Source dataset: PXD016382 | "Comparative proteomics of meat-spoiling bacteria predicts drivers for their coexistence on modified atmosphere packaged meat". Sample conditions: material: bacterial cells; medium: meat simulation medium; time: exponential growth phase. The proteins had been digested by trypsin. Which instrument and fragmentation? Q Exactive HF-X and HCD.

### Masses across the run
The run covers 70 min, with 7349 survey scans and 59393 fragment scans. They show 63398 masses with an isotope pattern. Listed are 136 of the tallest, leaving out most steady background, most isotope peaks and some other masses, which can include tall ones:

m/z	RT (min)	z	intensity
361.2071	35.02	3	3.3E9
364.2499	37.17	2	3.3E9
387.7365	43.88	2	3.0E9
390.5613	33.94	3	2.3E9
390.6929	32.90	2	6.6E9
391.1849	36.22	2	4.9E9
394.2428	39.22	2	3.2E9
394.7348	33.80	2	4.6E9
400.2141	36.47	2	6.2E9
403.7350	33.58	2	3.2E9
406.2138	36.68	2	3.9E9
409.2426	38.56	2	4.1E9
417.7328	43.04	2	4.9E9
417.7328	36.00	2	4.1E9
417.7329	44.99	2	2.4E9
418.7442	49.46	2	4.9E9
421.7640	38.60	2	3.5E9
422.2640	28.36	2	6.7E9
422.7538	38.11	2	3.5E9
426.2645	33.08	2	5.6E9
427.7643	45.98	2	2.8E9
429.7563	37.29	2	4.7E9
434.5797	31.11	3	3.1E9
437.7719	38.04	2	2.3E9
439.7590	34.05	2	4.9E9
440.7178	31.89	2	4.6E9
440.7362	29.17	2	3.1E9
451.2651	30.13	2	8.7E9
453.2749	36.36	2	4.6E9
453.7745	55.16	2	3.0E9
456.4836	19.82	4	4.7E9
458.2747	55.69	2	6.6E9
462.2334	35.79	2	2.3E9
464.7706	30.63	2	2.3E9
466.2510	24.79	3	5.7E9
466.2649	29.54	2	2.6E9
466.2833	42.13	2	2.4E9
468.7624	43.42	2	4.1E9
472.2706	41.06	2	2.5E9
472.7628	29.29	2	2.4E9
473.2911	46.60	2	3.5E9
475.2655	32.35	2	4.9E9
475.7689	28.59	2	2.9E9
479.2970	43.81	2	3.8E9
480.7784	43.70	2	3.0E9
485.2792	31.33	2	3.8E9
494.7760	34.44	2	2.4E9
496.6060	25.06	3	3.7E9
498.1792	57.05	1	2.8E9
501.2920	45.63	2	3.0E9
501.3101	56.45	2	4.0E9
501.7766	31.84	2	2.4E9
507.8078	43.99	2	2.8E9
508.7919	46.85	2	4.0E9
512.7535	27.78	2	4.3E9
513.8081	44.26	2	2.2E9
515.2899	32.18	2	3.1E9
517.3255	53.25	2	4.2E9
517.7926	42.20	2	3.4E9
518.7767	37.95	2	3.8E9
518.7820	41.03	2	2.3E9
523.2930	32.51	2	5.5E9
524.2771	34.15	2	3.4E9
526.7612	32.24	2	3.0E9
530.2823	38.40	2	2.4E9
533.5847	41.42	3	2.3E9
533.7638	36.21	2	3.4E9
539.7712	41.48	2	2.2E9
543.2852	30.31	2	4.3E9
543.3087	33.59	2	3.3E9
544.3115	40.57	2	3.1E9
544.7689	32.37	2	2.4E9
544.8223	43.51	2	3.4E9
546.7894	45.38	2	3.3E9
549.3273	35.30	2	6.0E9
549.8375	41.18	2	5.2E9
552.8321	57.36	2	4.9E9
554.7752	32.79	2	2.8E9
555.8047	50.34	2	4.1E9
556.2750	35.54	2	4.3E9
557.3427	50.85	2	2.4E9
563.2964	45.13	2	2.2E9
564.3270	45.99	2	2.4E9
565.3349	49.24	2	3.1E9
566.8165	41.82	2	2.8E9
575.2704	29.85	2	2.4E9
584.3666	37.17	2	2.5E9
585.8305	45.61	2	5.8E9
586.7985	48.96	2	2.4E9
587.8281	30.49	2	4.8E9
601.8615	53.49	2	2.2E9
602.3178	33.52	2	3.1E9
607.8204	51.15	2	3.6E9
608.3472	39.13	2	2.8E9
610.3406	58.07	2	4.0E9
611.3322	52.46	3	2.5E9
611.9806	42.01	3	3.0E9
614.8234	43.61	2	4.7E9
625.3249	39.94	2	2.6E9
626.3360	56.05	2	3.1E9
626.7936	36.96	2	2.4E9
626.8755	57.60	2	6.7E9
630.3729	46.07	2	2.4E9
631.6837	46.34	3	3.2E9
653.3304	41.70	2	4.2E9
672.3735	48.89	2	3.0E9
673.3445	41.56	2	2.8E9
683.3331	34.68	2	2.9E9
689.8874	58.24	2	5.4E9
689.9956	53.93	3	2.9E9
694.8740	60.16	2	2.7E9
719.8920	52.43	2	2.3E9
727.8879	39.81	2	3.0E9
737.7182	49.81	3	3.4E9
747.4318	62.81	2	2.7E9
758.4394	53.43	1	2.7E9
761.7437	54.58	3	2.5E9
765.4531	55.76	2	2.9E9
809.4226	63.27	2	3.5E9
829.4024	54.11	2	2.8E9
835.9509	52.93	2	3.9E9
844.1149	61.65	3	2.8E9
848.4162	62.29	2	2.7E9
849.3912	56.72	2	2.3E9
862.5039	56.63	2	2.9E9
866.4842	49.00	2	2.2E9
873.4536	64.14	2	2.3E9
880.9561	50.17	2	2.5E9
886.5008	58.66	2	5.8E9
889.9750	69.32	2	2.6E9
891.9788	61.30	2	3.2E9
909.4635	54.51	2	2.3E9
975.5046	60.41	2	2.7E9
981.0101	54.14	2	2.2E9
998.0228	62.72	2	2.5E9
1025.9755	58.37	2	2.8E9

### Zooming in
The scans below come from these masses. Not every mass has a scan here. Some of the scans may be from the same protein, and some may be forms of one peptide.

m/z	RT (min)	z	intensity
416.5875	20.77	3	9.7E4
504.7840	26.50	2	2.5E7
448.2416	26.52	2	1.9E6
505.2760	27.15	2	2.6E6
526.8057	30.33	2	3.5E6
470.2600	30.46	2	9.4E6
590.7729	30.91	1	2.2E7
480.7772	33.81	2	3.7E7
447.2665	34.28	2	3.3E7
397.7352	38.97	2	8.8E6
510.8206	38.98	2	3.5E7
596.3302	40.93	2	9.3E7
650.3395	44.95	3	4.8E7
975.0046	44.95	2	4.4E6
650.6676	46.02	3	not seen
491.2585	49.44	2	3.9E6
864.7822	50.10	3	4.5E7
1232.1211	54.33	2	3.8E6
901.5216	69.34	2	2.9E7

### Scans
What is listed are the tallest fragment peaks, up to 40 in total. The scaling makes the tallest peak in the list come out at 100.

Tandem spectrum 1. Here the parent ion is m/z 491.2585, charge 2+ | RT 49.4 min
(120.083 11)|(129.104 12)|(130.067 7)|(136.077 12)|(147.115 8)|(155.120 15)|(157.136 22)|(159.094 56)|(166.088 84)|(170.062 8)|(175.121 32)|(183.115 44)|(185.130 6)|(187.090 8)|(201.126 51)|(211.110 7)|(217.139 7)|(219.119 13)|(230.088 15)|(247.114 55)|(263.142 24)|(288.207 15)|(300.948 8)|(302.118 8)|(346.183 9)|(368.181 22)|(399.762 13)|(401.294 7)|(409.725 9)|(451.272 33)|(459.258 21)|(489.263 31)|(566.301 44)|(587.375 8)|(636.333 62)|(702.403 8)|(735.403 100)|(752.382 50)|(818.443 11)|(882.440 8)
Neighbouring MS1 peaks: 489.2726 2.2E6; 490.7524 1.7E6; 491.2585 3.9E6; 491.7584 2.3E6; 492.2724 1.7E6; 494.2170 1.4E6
Fragment ions: 175.121 -> y1 +R, 489.263 -> y4 +GWA, 636.333 -> y5 +F, 735.403 -> y6 +V, 882.440 -> y7 +M(ox), 247.114 -> b2 +VM(ox), 346.183 -> b3 +V, 818.443 -> y7-CH4SO, 183.115 -> b2-CH4SO, 219.119 -> a2, 459.258 -> precursor-CH4SO²⁺, 120.083 -> imm. F, 159.094 -> imm. W
Interpretation: VM(ox)VFGWAR [99%]

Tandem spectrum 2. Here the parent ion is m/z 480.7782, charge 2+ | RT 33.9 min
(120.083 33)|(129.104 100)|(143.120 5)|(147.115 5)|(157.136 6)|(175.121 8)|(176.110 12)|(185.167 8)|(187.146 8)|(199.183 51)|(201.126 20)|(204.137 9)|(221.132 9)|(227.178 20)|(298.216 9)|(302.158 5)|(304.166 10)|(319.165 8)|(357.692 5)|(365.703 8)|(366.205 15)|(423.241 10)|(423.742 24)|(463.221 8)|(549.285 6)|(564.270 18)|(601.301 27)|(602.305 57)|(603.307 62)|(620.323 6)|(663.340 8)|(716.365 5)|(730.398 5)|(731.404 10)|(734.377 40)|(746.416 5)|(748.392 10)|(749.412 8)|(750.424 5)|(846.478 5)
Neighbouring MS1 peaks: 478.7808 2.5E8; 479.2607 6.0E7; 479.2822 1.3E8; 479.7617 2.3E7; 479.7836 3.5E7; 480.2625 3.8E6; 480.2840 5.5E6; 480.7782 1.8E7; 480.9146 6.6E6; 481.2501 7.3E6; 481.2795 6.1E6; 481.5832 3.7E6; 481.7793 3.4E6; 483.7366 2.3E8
Fragment ions: 147.115 -> y1 +K, 204.137 -> y2 +G, 319.165 -> y3 +N(deam), 463.221 -> y5 +GS, 564.270 -> y6 +T, 663.340 -> y7 +V, 734.377 -> y8 +A, 227.178 -> b2 +LI, 298.216 -> b3 +A, 129.104 -> y1-H2O, 716.365 -> y8-H2O, 199.183 -> a2
Interpretation: LIAVTGSN(deam)GK [98%]

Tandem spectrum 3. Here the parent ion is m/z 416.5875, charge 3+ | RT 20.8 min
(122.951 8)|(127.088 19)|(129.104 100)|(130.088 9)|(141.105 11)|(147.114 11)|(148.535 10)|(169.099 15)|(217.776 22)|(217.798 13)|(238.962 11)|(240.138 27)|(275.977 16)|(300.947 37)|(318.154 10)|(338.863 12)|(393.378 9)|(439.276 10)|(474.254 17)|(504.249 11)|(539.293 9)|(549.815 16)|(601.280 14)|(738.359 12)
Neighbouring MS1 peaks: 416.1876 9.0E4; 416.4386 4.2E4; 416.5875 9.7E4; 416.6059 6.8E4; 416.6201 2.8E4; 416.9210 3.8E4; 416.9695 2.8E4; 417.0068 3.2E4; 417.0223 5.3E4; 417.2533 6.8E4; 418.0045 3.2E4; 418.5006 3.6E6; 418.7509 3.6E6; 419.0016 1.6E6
Fragment ions: no assignments
Interpretation: unassigned

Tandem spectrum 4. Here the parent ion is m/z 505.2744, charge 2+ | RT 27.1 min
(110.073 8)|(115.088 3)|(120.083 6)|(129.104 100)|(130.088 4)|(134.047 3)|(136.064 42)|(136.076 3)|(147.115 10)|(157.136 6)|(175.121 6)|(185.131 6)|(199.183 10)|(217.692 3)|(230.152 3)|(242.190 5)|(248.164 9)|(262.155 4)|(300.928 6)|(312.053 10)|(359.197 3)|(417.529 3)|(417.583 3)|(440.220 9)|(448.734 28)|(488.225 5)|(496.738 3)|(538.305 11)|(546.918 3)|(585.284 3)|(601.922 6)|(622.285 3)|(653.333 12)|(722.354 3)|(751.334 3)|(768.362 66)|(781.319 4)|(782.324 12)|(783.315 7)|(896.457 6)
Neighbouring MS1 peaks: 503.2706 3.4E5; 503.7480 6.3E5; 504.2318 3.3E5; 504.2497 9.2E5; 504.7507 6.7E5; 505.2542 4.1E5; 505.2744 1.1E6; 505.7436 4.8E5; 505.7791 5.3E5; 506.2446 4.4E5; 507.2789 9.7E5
Fragment ions: 175.121 -> y1 +R, 538.305 -> y4 +YTV, 653.333 -> y5 +D, 768.362 -> y6 +N(deam), 896.457 -> y7 +K, 448.734 -> y7²⁺, 242.190 -> b2 +IK, 751.334 -> y6-NH3, 440.220 -> y7-NH3²⁺, 136.076 -> imm. Y
Interpretation: IKN(deam)DYTVR [99%]

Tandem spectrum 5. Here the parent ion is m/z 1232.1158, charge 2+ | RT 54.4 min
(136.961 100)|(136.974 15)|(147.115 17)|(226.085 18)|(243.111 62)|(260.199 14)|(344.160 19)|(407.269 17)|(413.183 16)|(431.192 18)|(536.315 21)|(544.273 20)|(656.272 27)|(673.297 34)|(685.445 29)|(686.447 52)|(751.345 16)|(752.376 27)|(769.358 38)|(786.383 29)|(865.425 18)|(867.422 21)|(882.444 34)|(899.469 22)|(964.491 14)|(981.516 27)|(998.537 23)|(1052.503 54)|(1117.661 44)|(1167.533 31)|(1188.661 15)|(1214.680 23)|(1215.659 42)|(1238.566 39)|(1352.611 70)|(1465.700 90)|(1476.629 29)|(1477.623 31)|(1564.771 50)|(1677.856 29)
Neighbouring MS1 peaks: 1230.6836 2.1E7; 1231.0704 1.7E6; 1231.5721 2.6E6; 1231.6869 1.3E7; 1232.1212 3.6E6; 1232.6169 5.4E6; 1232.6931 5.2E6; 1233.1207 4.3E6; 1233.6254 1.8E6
Fragment ions: 147.115 -> y1 +K, 260.199 -> y2 +I, 407.269 -> y3 +F, 536.315 -> y4 +E, 867.422 -> y7 +DTD, 1052.503 -> y9 +GQ, 1167.533 -> y10 +D, 1238.566 -> y11 +A, 1352.611 -> y12 +N, 1465.700 -> y13 +L, 1564.771 -> y14 +V, 1677.856 -> y15 +L, 243.111 -> b2 +NQ, 344.160 -> b3 +T, 431.192 -> b4 +S, 673.297 -> b6 +NQ, 786.383 -> b7 +L, 899.469 -> b8 +L, 998.537 -> b9 +V, 226.085 -> b2-NH3, 413.183 -> b4-H2O, 656.272 -> b6-NH3, 769.358 -> b7-NH3, 882.444 -> b8-NH3, 981.516 -> b9-NH3
Interpretation: NQTSNQLLVLNADGQDTDEFIK [99%]

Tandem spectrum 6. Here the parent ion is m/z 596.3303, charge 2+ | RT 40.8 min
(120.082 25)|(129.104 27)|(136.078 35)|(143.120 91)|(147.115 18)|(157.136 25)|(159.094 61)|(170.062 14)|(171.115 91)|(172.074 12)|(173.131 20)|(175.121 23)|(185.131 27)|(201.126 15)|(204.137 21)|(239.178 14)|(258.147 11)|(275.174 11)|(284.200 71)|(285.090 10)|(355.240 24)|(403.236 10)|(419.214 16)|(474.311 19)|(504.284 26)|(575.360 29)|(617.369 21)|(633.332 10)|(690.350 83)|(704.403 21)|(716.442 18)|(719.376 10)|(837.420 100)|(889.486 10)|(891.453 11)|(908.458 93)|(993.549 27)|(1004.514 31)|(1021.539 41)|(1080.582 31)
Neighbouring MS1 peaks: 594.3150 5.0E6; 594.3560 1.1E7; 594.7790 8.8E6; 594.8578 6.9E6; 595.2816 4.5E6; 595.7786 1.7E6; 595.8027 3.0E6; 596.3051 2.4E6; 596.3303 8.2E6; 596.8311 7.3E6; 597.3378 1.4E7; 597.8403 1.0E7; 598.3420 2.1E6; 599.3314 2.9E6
Fragment ions: 147.115 -> y1 +K, 275.174 -> y2 +Q, 403.236 -> y3 +Q, 504.284 -> y4 +T, 633.332 -> y5 +E, 690.350 -> y6 +G, 837.420 -> y7 +F, 419.214 -> y7²⁺, 908.458 -> y8 +A, 1021.539 -> y9 +I, 171.115 -> b2 +AV, 284.200 -> b3 +I, 355.240 -> b4 +A, 129.104 -> y1-H2O, 258.147 -> y2-NH3, 1004.514 -> y9-NH3, 143.120 -> a2, 157.136 -> internal-IA-CO, 185.131 -> internal-IA, 120.082 -> imm. F
Interpretation: AVIAFGETQQK [99%]

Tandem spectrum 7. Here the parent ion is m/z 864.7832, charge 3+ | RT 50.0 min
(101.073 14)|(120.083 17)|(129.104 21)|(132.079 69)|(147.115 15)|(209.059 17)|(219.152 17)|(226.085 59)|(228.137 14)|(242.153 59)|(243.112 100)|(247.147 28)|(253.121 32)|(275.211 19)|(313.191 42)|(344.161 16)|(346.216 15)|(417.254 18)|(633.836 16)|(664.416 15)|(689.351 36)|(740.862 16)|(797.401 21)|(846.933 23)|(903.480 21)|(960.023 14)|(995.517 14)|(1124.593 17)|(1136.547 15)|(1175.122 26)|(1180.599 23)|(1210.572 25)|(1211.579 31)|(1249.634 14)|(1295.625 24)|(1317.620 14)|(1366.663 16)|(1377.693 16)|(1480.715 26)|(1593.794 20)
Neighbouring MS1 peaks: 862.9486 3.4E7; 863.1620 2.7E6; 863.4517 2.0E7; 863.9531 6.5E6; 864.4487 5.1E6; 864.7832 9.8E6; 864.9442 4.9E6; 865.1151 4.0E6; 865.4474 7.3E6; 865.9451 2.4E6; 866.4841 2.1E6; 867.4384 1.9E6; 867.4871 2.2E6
Fragment ions: 147.115 -> y1 +K, 275.211 -> y2 +K, 664.416 -> y5 +EFI, 995.517 -> y8 +DTD, 1180.599 -> y10 +GQ, 1295.625 -> y11 +D, 1366.663 -> y12 +A, 1480.715 -> y13 +N, 740.862 -> y13²⁺, 1593.794 -> y14 +L, 797.401 -> y14²⁺, 846.933 -> y15²⁺ +V, 903.480 -> y16²⁺ +L, 960.023 -> y17²⁺ +L, 1124.593 -> y20²⁺ +SNQ, 1175.122 -> y21²⁺ +T, 243.112 -> b2 +NQ, 344.161 -> b3 +T, 129.104 -> y1-H2O, 226.085 -> b2-NH3, 228.137 -> internal-LN, 242.153 -> internal-QL, 101.073 -> imm. Q, 120.083 -> imm. F
Interpretation: NQTSNQLLVLNADGQDTDEFIKK as its M+1 isotope [99%]

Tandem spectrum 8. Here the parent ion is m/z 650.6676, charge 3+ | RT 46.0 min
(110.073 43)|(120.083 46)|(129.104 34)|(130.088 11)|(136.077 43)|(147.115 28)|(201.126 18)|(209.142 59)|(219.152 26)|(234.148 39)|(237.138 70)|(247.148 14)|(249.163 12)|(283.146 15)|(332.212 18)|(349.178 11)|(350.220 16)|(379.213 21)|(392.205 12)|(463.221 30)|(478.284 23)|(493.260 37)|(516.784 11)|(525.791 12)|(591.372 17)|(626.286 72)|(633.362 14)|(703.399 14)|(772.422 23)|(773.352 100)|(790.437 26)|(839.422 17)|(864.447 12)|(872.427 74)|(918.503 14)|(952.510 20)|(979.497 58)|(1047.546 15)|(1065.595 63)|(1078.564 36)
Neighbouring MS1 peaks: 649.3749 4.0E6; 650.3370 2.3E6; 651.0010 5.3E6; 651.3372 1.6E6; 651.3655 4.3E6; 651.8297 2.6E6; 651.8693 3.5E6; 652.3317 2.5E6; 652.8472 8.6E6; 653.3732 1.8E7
Fragment ions: 147.115 -> y1 +K, 234.148 -> y2 +S, 349.178 -> y3 +D, 463.221 -> y4 +N, 626.286 -> y5 +Y, 773.352 -> y6 +F, 872.427 -> y7 +V, 379.213 -> b3 +LQH, 478.284 -> b4 +V, 591.372 -> b5 +L, 979.497 -> b9, 1078.564 -> b10 +V, 129.104 -> y1-H2O, 130.088 -> y1-NH3, 209.142 -> internal-HV-CO, 219.152 -> internal-VF-CO, 237.138 -> internal-HV, 247.148 -> internal-VF, 110.073 -> imm. H, 120.083 -> imm. F, 136.077 -> imm. Y
Interpretation: LQHVLTDN(deam)GVVFYNDSK [95%]

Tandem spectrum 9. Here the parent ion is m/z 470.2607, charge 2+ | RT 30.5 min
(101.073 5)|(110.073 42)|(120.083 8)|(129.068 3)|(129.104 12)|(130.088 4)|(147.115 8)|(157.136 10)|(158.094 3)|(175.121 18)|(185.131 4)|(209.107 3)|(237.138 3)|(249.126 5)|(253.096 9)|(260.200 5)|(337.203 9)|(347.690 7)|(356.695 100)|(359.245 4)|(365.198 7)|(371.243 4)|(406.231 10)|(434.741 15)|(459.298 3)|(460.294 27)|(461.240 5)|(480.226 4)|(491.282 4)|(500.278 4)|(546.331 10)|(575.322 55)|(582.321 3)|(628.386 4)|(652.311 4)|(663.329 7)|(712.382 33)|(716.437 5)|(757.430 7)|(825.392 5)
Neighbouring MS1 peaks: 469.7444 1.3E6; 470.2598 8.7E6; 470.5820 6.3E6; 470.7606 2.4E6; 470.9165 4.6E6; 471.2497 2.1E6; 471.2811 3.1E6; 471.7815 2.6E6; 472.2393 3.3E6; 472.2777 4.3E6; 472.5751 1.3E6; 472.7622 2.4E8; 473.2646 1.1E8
Fragment ions: 175.121 -> y1 +R, 359.245 -> y3 +AI, 460.294 -> y4 +T, 575.322 -> y5 +D, 712.382 -> y6 +H, 356.695 -> y6²⁺, 406.231 -> y7²⁺ +V, 434.741 -> y8²⁺ +G, 129.068 -> b2 +AG, 365.198 -> b4 +VH, 480.226 -> b5 +D, 652.311 -> b7 +TA, 158.094 -> y1-NH3, 347.690 -> y6-H2O²⁺, 101.073 -> a2, 337.203 -> a4, 157.136 -> internal-AI-CO, 185.131 -> internal-AI, 237.138 -> internal-VH, 253.096 -> internal-HD, 110.073 -> imm. H
Interpretation: AGVHDTAIR [99%]

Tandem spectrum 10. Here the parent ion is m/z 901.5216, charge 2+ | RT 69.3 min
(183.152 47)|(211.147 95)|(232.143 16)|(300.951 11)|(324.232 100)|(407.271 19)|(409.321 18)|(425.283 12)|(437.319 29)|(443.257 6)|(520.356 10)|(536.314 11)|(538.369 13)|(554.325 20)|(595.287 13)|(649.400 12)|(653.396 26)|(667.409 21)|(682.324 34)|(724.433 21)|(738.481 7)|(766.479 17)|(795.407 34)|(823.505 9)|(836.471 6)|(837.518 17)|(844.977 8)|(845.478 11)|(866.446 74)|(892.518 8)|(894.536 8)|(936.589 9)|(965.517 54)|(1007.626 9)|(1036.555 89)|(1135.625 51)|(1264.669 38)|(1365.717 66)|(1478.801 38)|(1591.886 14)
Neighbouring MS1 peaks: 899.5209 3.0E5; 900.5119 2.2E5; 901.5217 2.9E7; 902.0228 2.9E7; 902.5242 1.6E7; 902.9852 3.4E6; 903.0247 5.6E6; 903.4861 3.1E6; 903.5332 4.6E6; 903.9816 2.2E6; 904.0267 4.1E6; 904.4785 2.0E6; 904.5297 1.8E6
Fragment ions: 232.143 -> y2 +GR, 595.287 -> y5 +SFE, 682.324 -> y6 +S, 795.407 -> y7 +L, 866.446 -> y8 +A, 965.517 -> y9 +V, 1036.555 -> y10 +A, 1135.625 -> y11 +V, 1264.669 -> y12 +E, 1365.717 -> y13 +T, 1478.801 -> y14 +L, 1591.886 -> y15 +I, 844.977 -> y16²⁺ +P, 211.147 -> b2 +IP, 324.232 -> b3 +I, 437.319 -> b4 +L, 538.369 -> b5 +T, 667.409 -> b6 +E, 766.479 -> b7 +V, 837.518 -> b8 +A, 936.589 -> b9 +V, 1007.626 -> b10 +A, 520.356 -> b5-H2O, 649.400 -> b6-H2O, 183.152 -> a2, 409.321 -> a4, 738.481 -> a7, 892.518 -> precursor-H2O²⁺, 425.283 -> internal-PILT, 443.257 -> internal-LTEV, 554.325 -> internal-PILTE, 653.396 -> internal-PILTEV, 845.478 -> y16²⁺ iso1
Interpretation: IPILTEVAVALSSFEGR [99%]

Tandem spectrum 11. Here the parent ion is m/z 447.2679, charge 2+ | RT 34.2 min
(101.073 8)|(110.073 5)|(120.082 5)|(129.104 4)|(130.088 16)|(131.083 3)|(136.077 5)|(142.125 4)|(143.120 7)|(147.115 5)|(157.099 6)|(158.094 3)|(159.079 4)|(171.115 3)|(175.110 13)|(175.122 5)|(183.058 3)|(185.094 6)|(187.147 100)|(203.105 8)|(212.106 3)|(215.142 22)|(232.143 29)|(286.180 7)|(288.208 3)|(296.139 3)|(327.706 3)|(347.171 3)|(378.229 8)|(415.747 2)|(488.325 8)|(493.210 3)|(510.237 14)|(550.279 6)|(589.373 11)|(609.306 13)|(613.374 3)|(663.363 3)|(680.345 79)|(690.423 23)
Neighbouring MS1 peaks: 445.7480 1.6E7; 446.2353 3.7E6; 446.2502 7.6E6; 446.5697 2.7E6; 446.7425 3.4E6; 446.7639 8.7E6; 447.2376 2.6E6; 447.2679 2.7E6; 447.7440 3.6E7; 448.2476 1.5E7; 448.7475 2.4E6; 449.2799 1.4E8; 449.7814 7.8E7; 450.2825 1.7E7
Fragment ions: 175.122 -> y1 +R, 288.208 -> y2 +I, 488.325 -> y4 +SL, 589.373 -> y5 +T, 690.423 -> y6 +T, 203.105 -> b2 +TT, 158.094 -> y1-NH3, 185.094 -> b2-H2O, 175.110 -> a2
Interpretation: TTTTSLIR as its M+1 isotope [99%]

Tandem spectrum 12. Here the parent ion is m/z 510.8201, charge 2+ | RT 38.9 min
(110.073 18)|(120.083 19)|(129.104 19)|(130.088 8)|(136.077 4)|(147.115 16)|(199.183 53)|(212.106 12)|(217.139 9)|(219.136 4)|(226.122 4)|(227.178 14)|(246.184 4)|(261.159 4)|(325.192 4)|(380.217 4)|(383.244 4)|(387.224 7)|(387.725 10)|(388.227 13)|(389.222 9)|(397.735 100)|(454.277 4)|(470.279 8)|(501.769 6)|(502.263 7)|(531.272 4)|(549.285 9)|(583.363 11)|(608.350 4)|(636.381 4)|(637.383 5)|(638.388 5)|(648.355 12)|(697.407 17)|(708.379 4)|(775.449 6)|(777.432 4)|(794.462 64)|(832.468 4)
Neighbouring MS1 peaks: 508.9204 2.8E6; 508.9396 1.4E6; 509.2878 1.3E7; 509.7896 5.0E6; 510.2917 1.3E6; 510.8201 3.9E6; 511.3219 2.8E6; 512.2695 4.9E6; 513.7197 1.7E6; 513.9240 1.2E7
Fragment ions: 147.115 -> y1 +K, 246.184 -> y2 +V, 383.244 -> y3 +H, 470.279 -> y4 +S, 583.363 -> y5 +L, 697.407 -> y6 +N, 794.462 -> y7 +P, 397.735 -> y7²⁺, 454.277 -> y8²⁺ +L, 227.178 -> b2 +LL, 775.449 -> b7, 388.227 -> b7²⁺, 129.104 -> y1-H2O, 130.088 -> y1-NH3, 777.432 -> y7-NH3, 389.222 -> y7-NH3²⁺, 199.183 -> a2, 212.106 -> internal-PN, 325.192 -> internal-LPN, 549.285 -> internal-PNLSH, 648.355 -> internal-PNLSHV, 110.073 -> imm. H
Interpretation: LLPNLSHVK [99%]

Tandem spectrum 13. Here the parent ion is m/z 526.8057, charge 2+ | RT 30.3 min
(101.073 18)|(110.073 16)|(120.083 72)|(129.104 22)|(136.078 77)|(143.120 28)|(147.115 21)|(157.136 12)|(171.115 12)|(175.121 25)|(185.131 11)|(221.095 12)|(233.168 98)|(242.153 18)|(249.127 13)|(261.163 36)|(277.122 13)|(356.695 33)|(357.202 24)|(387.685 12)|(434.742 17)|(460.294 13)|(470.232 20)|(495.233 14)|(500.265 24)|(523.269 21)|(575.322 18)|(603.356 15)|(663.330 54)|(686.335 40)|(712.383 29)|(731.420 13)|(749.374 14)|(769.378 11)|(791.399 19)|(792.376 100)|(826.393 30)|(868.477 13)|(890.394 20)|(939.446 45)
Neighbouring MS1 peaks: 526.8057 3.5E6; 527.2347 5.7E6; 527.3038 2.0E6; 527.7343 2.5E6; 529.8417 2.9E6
Against scan 9, this peptide measures about 113.09 Da heavier. Recurring here: scan 9's y1, y4, y5, y6, y6²⁺ and y8²⁺. Moved by the same mass: scan 9's b2 to 242.153 (b3 here).
Fragment ions: 175.121 -> y1 +R, 460.294 -> y4 +TAI, 575.322 -> y5 +D, 712.383 -> y6 +H, 356.695 -> y6²⁺, 868.477 -> y8 +GV, 434.742 -> y8²⁺, 185.131 -> b2 +LA, 242.153 -> b3 +G, 157.136 -> a2, 110.073 -> imm. H
Interpretation: LAGVHDTAIR [99%]
Likely interfering peptide: IFEYSHTR, 2+, precursor 526.77. Ions: 261.163 -> b2, 500.265 -> y4, 663.330 -> y5, 792.376 -> y6, 939.446 -> y7

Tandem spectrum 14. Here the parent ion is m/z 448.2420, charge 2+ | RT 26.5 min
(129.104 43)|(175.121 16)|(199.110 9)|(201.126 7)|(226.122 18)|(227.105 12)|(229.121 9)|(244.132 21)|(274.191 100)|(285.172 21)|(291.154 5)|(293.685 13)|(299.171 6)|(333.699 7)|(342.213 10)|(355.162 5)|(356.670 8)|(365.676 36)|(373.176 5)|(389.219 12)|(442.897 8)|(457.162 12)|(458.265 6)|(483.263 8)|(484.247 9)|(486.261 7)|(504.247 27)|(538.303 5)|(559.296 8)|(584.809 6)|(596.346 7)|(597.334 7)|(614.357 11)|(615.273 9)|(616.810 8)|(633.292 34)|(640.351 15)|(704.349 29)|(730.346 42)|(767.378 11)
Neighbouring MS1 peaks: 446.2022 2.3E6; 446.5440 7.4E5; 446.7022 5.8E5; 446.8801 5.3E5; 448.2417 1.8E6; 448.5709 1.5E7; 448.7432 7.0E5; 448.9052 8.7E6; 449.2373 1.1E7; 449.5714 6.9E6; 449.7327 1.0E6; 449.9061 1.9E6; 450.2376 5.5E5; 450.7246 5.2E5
Fragment ions: 175.121 -> y1 +R, 274.191 -> y2 +V, 538.303 -> y4 +YT, 767.378 -> y6 +ND, 226.122 -> b2-NH3
Interpretation: KNDYTVR [95%]

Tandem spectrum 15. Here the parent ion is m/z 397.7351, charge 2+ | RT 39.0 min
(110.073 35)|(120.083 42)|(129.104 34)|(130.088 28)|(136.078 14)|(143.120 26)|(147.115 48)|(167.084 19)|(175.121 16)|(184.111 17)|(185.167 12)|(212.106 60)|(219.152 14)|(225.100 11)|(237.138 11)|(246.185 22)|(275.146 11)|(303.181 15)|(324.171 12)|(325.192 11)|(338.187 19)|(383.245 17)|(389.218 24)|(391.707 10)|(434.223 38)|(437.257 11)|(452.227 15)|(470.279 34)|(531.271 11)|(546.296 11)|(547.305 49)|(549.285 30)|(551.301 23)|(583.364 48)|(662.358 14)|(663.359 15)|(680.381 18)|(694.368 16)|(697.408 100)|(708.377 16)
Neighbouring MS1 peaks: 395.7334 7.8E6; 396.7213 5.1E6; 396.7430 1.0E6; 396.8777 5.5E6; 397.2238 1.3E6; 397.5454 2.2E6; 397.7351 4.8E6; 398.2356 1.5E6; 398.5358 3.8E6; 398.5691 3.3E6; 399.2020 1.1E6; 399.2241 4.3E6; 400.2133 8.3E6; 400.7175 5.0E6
Relative to scan 12, this peptide measures about 226.17 Da lighter. The two peak together, so the shorter may have broken off the longer in the ion source. The peaks in common include that scan's y1, y2, y3, y4, y5 and y6. Moved by the same mass, divided by the ion's charge: scan 12's b7 to 549.285 (b5 here), b7²⁺ to 275.146 (b5²⁺ here).
Fragment ions: 147.115 -> y1 +K, 246.185 -> y2 +V, 383.245 -> y3 +H, 470.279 -> y4 +S, 583.364 -> y5 +L, 697.408 -> y6 +N, 212.106 -> b2 +PN, 325.192 -> b3 +L, 549.285 -> b5 +SH, 275.146 -> b5²⁺, 129.104 -> y1-H2O, 130.088 -> y1-NH3, 680.381 -> y6-NH3, 531.271 -> b5-H2O, 184.111 -> a2, 389.218 -> precursor-NH3²⁺, 225.100 -> internal-SH, 237.138 -> internal-HV, 324.171 -> internal-SHV, 338.187 -> internal-LSH, 437.257 -> internal-LSHV, 110.073 -> imm. H
Interpretation: PNLSHVK [99%]

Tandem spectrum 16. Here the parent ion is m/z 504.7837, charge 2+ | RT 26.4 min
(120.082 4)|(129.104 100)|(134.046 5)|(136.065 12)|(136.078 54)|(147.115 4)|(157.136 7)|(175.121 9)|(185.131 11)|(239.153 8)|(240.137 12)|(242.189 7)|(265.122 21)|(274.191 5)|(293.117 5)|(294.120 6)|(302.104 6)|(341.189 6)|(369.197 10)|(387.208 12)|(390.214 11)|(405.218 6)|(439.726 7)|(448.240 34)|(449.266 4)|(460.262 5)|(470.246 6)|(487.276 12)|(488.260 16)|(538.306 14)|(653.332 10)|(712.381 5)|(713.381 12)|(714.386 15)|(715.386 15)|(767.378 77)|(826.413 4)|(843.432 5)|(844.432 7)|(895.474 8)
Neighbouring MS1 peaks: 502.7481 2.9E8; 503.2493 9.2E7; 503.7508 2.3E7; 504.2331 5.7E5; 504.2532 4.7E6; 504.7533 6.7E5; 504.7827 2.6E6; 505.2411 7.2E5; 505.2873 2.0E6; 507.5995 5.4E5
Compared with scan 4, this peptide measures about 0.98 Da lighter. Recurring here: scan 4's b2, y1, y4 and y5. Shifted by that mass, divided by the ion's charge: scan 4's y6 to 767.378, y7 to 895.474, y7²⁺ to 448.240.
Fragment ions: 175.121 -> y1 +R, 274.191 -> y2 +V, 538.306 -> y4 +YT, 653.332 -> y5 +D, 767.378 -> y6 +N, 895.474 -> y7 +K, 448.240 -> y7²⁺, 242.189 -> b2 +IK, 439.726 -> y7-NH3²⁺, 136.078 -> imm. Y
Interpretation: IKNDYTVR [99%]

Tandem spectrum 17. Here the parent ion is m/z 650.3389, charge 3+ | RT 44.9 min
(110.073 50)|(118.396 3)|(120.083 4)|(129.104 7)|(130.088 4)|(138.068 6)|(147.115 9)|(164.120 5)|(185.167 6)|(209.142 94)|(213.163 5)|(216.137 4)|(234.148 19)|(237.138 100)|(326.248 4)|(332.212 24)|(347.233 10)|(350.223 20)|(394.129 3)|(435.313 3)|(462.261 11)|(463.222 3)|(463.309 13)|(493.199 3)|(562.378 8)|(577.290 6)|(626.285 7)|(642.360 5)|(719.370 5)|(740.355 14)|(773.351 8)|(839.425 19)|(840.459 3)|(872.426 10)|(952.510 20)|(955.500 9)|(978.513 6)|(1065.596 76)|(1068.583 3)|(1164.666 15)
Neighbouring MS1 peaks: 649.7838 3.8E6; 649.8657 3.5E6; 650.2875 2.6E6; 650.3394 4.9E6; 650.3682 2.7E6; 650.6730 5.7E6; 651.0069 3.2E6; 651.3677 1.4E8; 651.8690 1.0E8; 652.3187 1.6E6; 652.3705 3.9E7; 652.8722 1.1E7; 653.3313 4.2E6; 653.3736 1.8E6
Against scan 8, this peptide measures about 0.99 Da lighter. The peaks in common include that scan's y1, y2, y4, y5, y6 and y7. Moved by the same mass: that scan's b9 to 978.513.
Fragment ions: 147.115 -> y1 +K, 234.148 -> y2 +S, 463.222 -> y4 +ND, 626.285 -> y5 +Y, 773.351 -> y6 +F, 872.426 -> y7 +V, 978.513 -> b9, 129.104 -> y1-H2O, 130.088 -> y1-NH3, 216.137 -> y2-H2O, 110.073 -> imm. H, 120.083 -> imm. F
Interpretation: LQHVLTDNGVVFYNDSK [90%]

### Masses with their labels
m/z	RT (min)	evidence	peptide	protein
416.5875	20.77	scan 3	unlabelled	-
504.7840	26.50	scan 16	IKNDYTVR	murD
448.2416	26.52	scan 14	KNDYTVR	murD
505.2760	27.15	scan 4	IKN(deam)DYTVR	murD
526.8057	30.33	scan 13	LAGVHDTAIR	murD
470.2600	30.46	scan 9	AGVHDTAIR	murD
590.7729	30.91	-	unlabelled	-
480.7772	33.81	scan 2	LIAVTGSN(deam)GK	murD
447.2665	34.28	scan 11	TTTTSLIR as its M+1 isotope	murD
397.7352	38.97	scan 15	PNLSHVK	murD
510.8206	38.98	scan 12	LLPNLSHVK	murD
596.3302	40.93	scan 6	AVIAFGETQQK	murD
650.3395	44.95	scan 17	LQHVLTDNGVVFYNDSK	murD
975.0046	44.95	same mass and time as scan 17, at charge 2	LQHVLTDNGVVFYNDSK	murD
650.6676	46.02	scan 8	LQHVLTDN(deam)GVVFYNDSK	murD
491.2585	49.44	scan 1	VM(ox)VFGWAR	murD
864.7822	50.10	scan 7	NQTSNQLLVLNADGQDTDEFIKK as its M+1 isotope	murD
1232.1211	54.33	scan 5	NQTSNQLLVLNADGQDTDEFIK	murD
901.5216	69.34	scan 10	IPILTEVAVALSSFEGR	murD

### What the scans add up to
- Scans 1, 2, 4, 5, 6, 7, 8, 9, 10, 11, 12, 13, 14, 15, 16 and 17: 14 peptides of UDP-N-acetylmuramoylalanine--D-glutamate ligase (murD, A0ABP2AZR2). These scans cover residues 12-19, 96-130, 212-234, 245-252, 291-300, 313-329 and 363-382 of its 449 residues.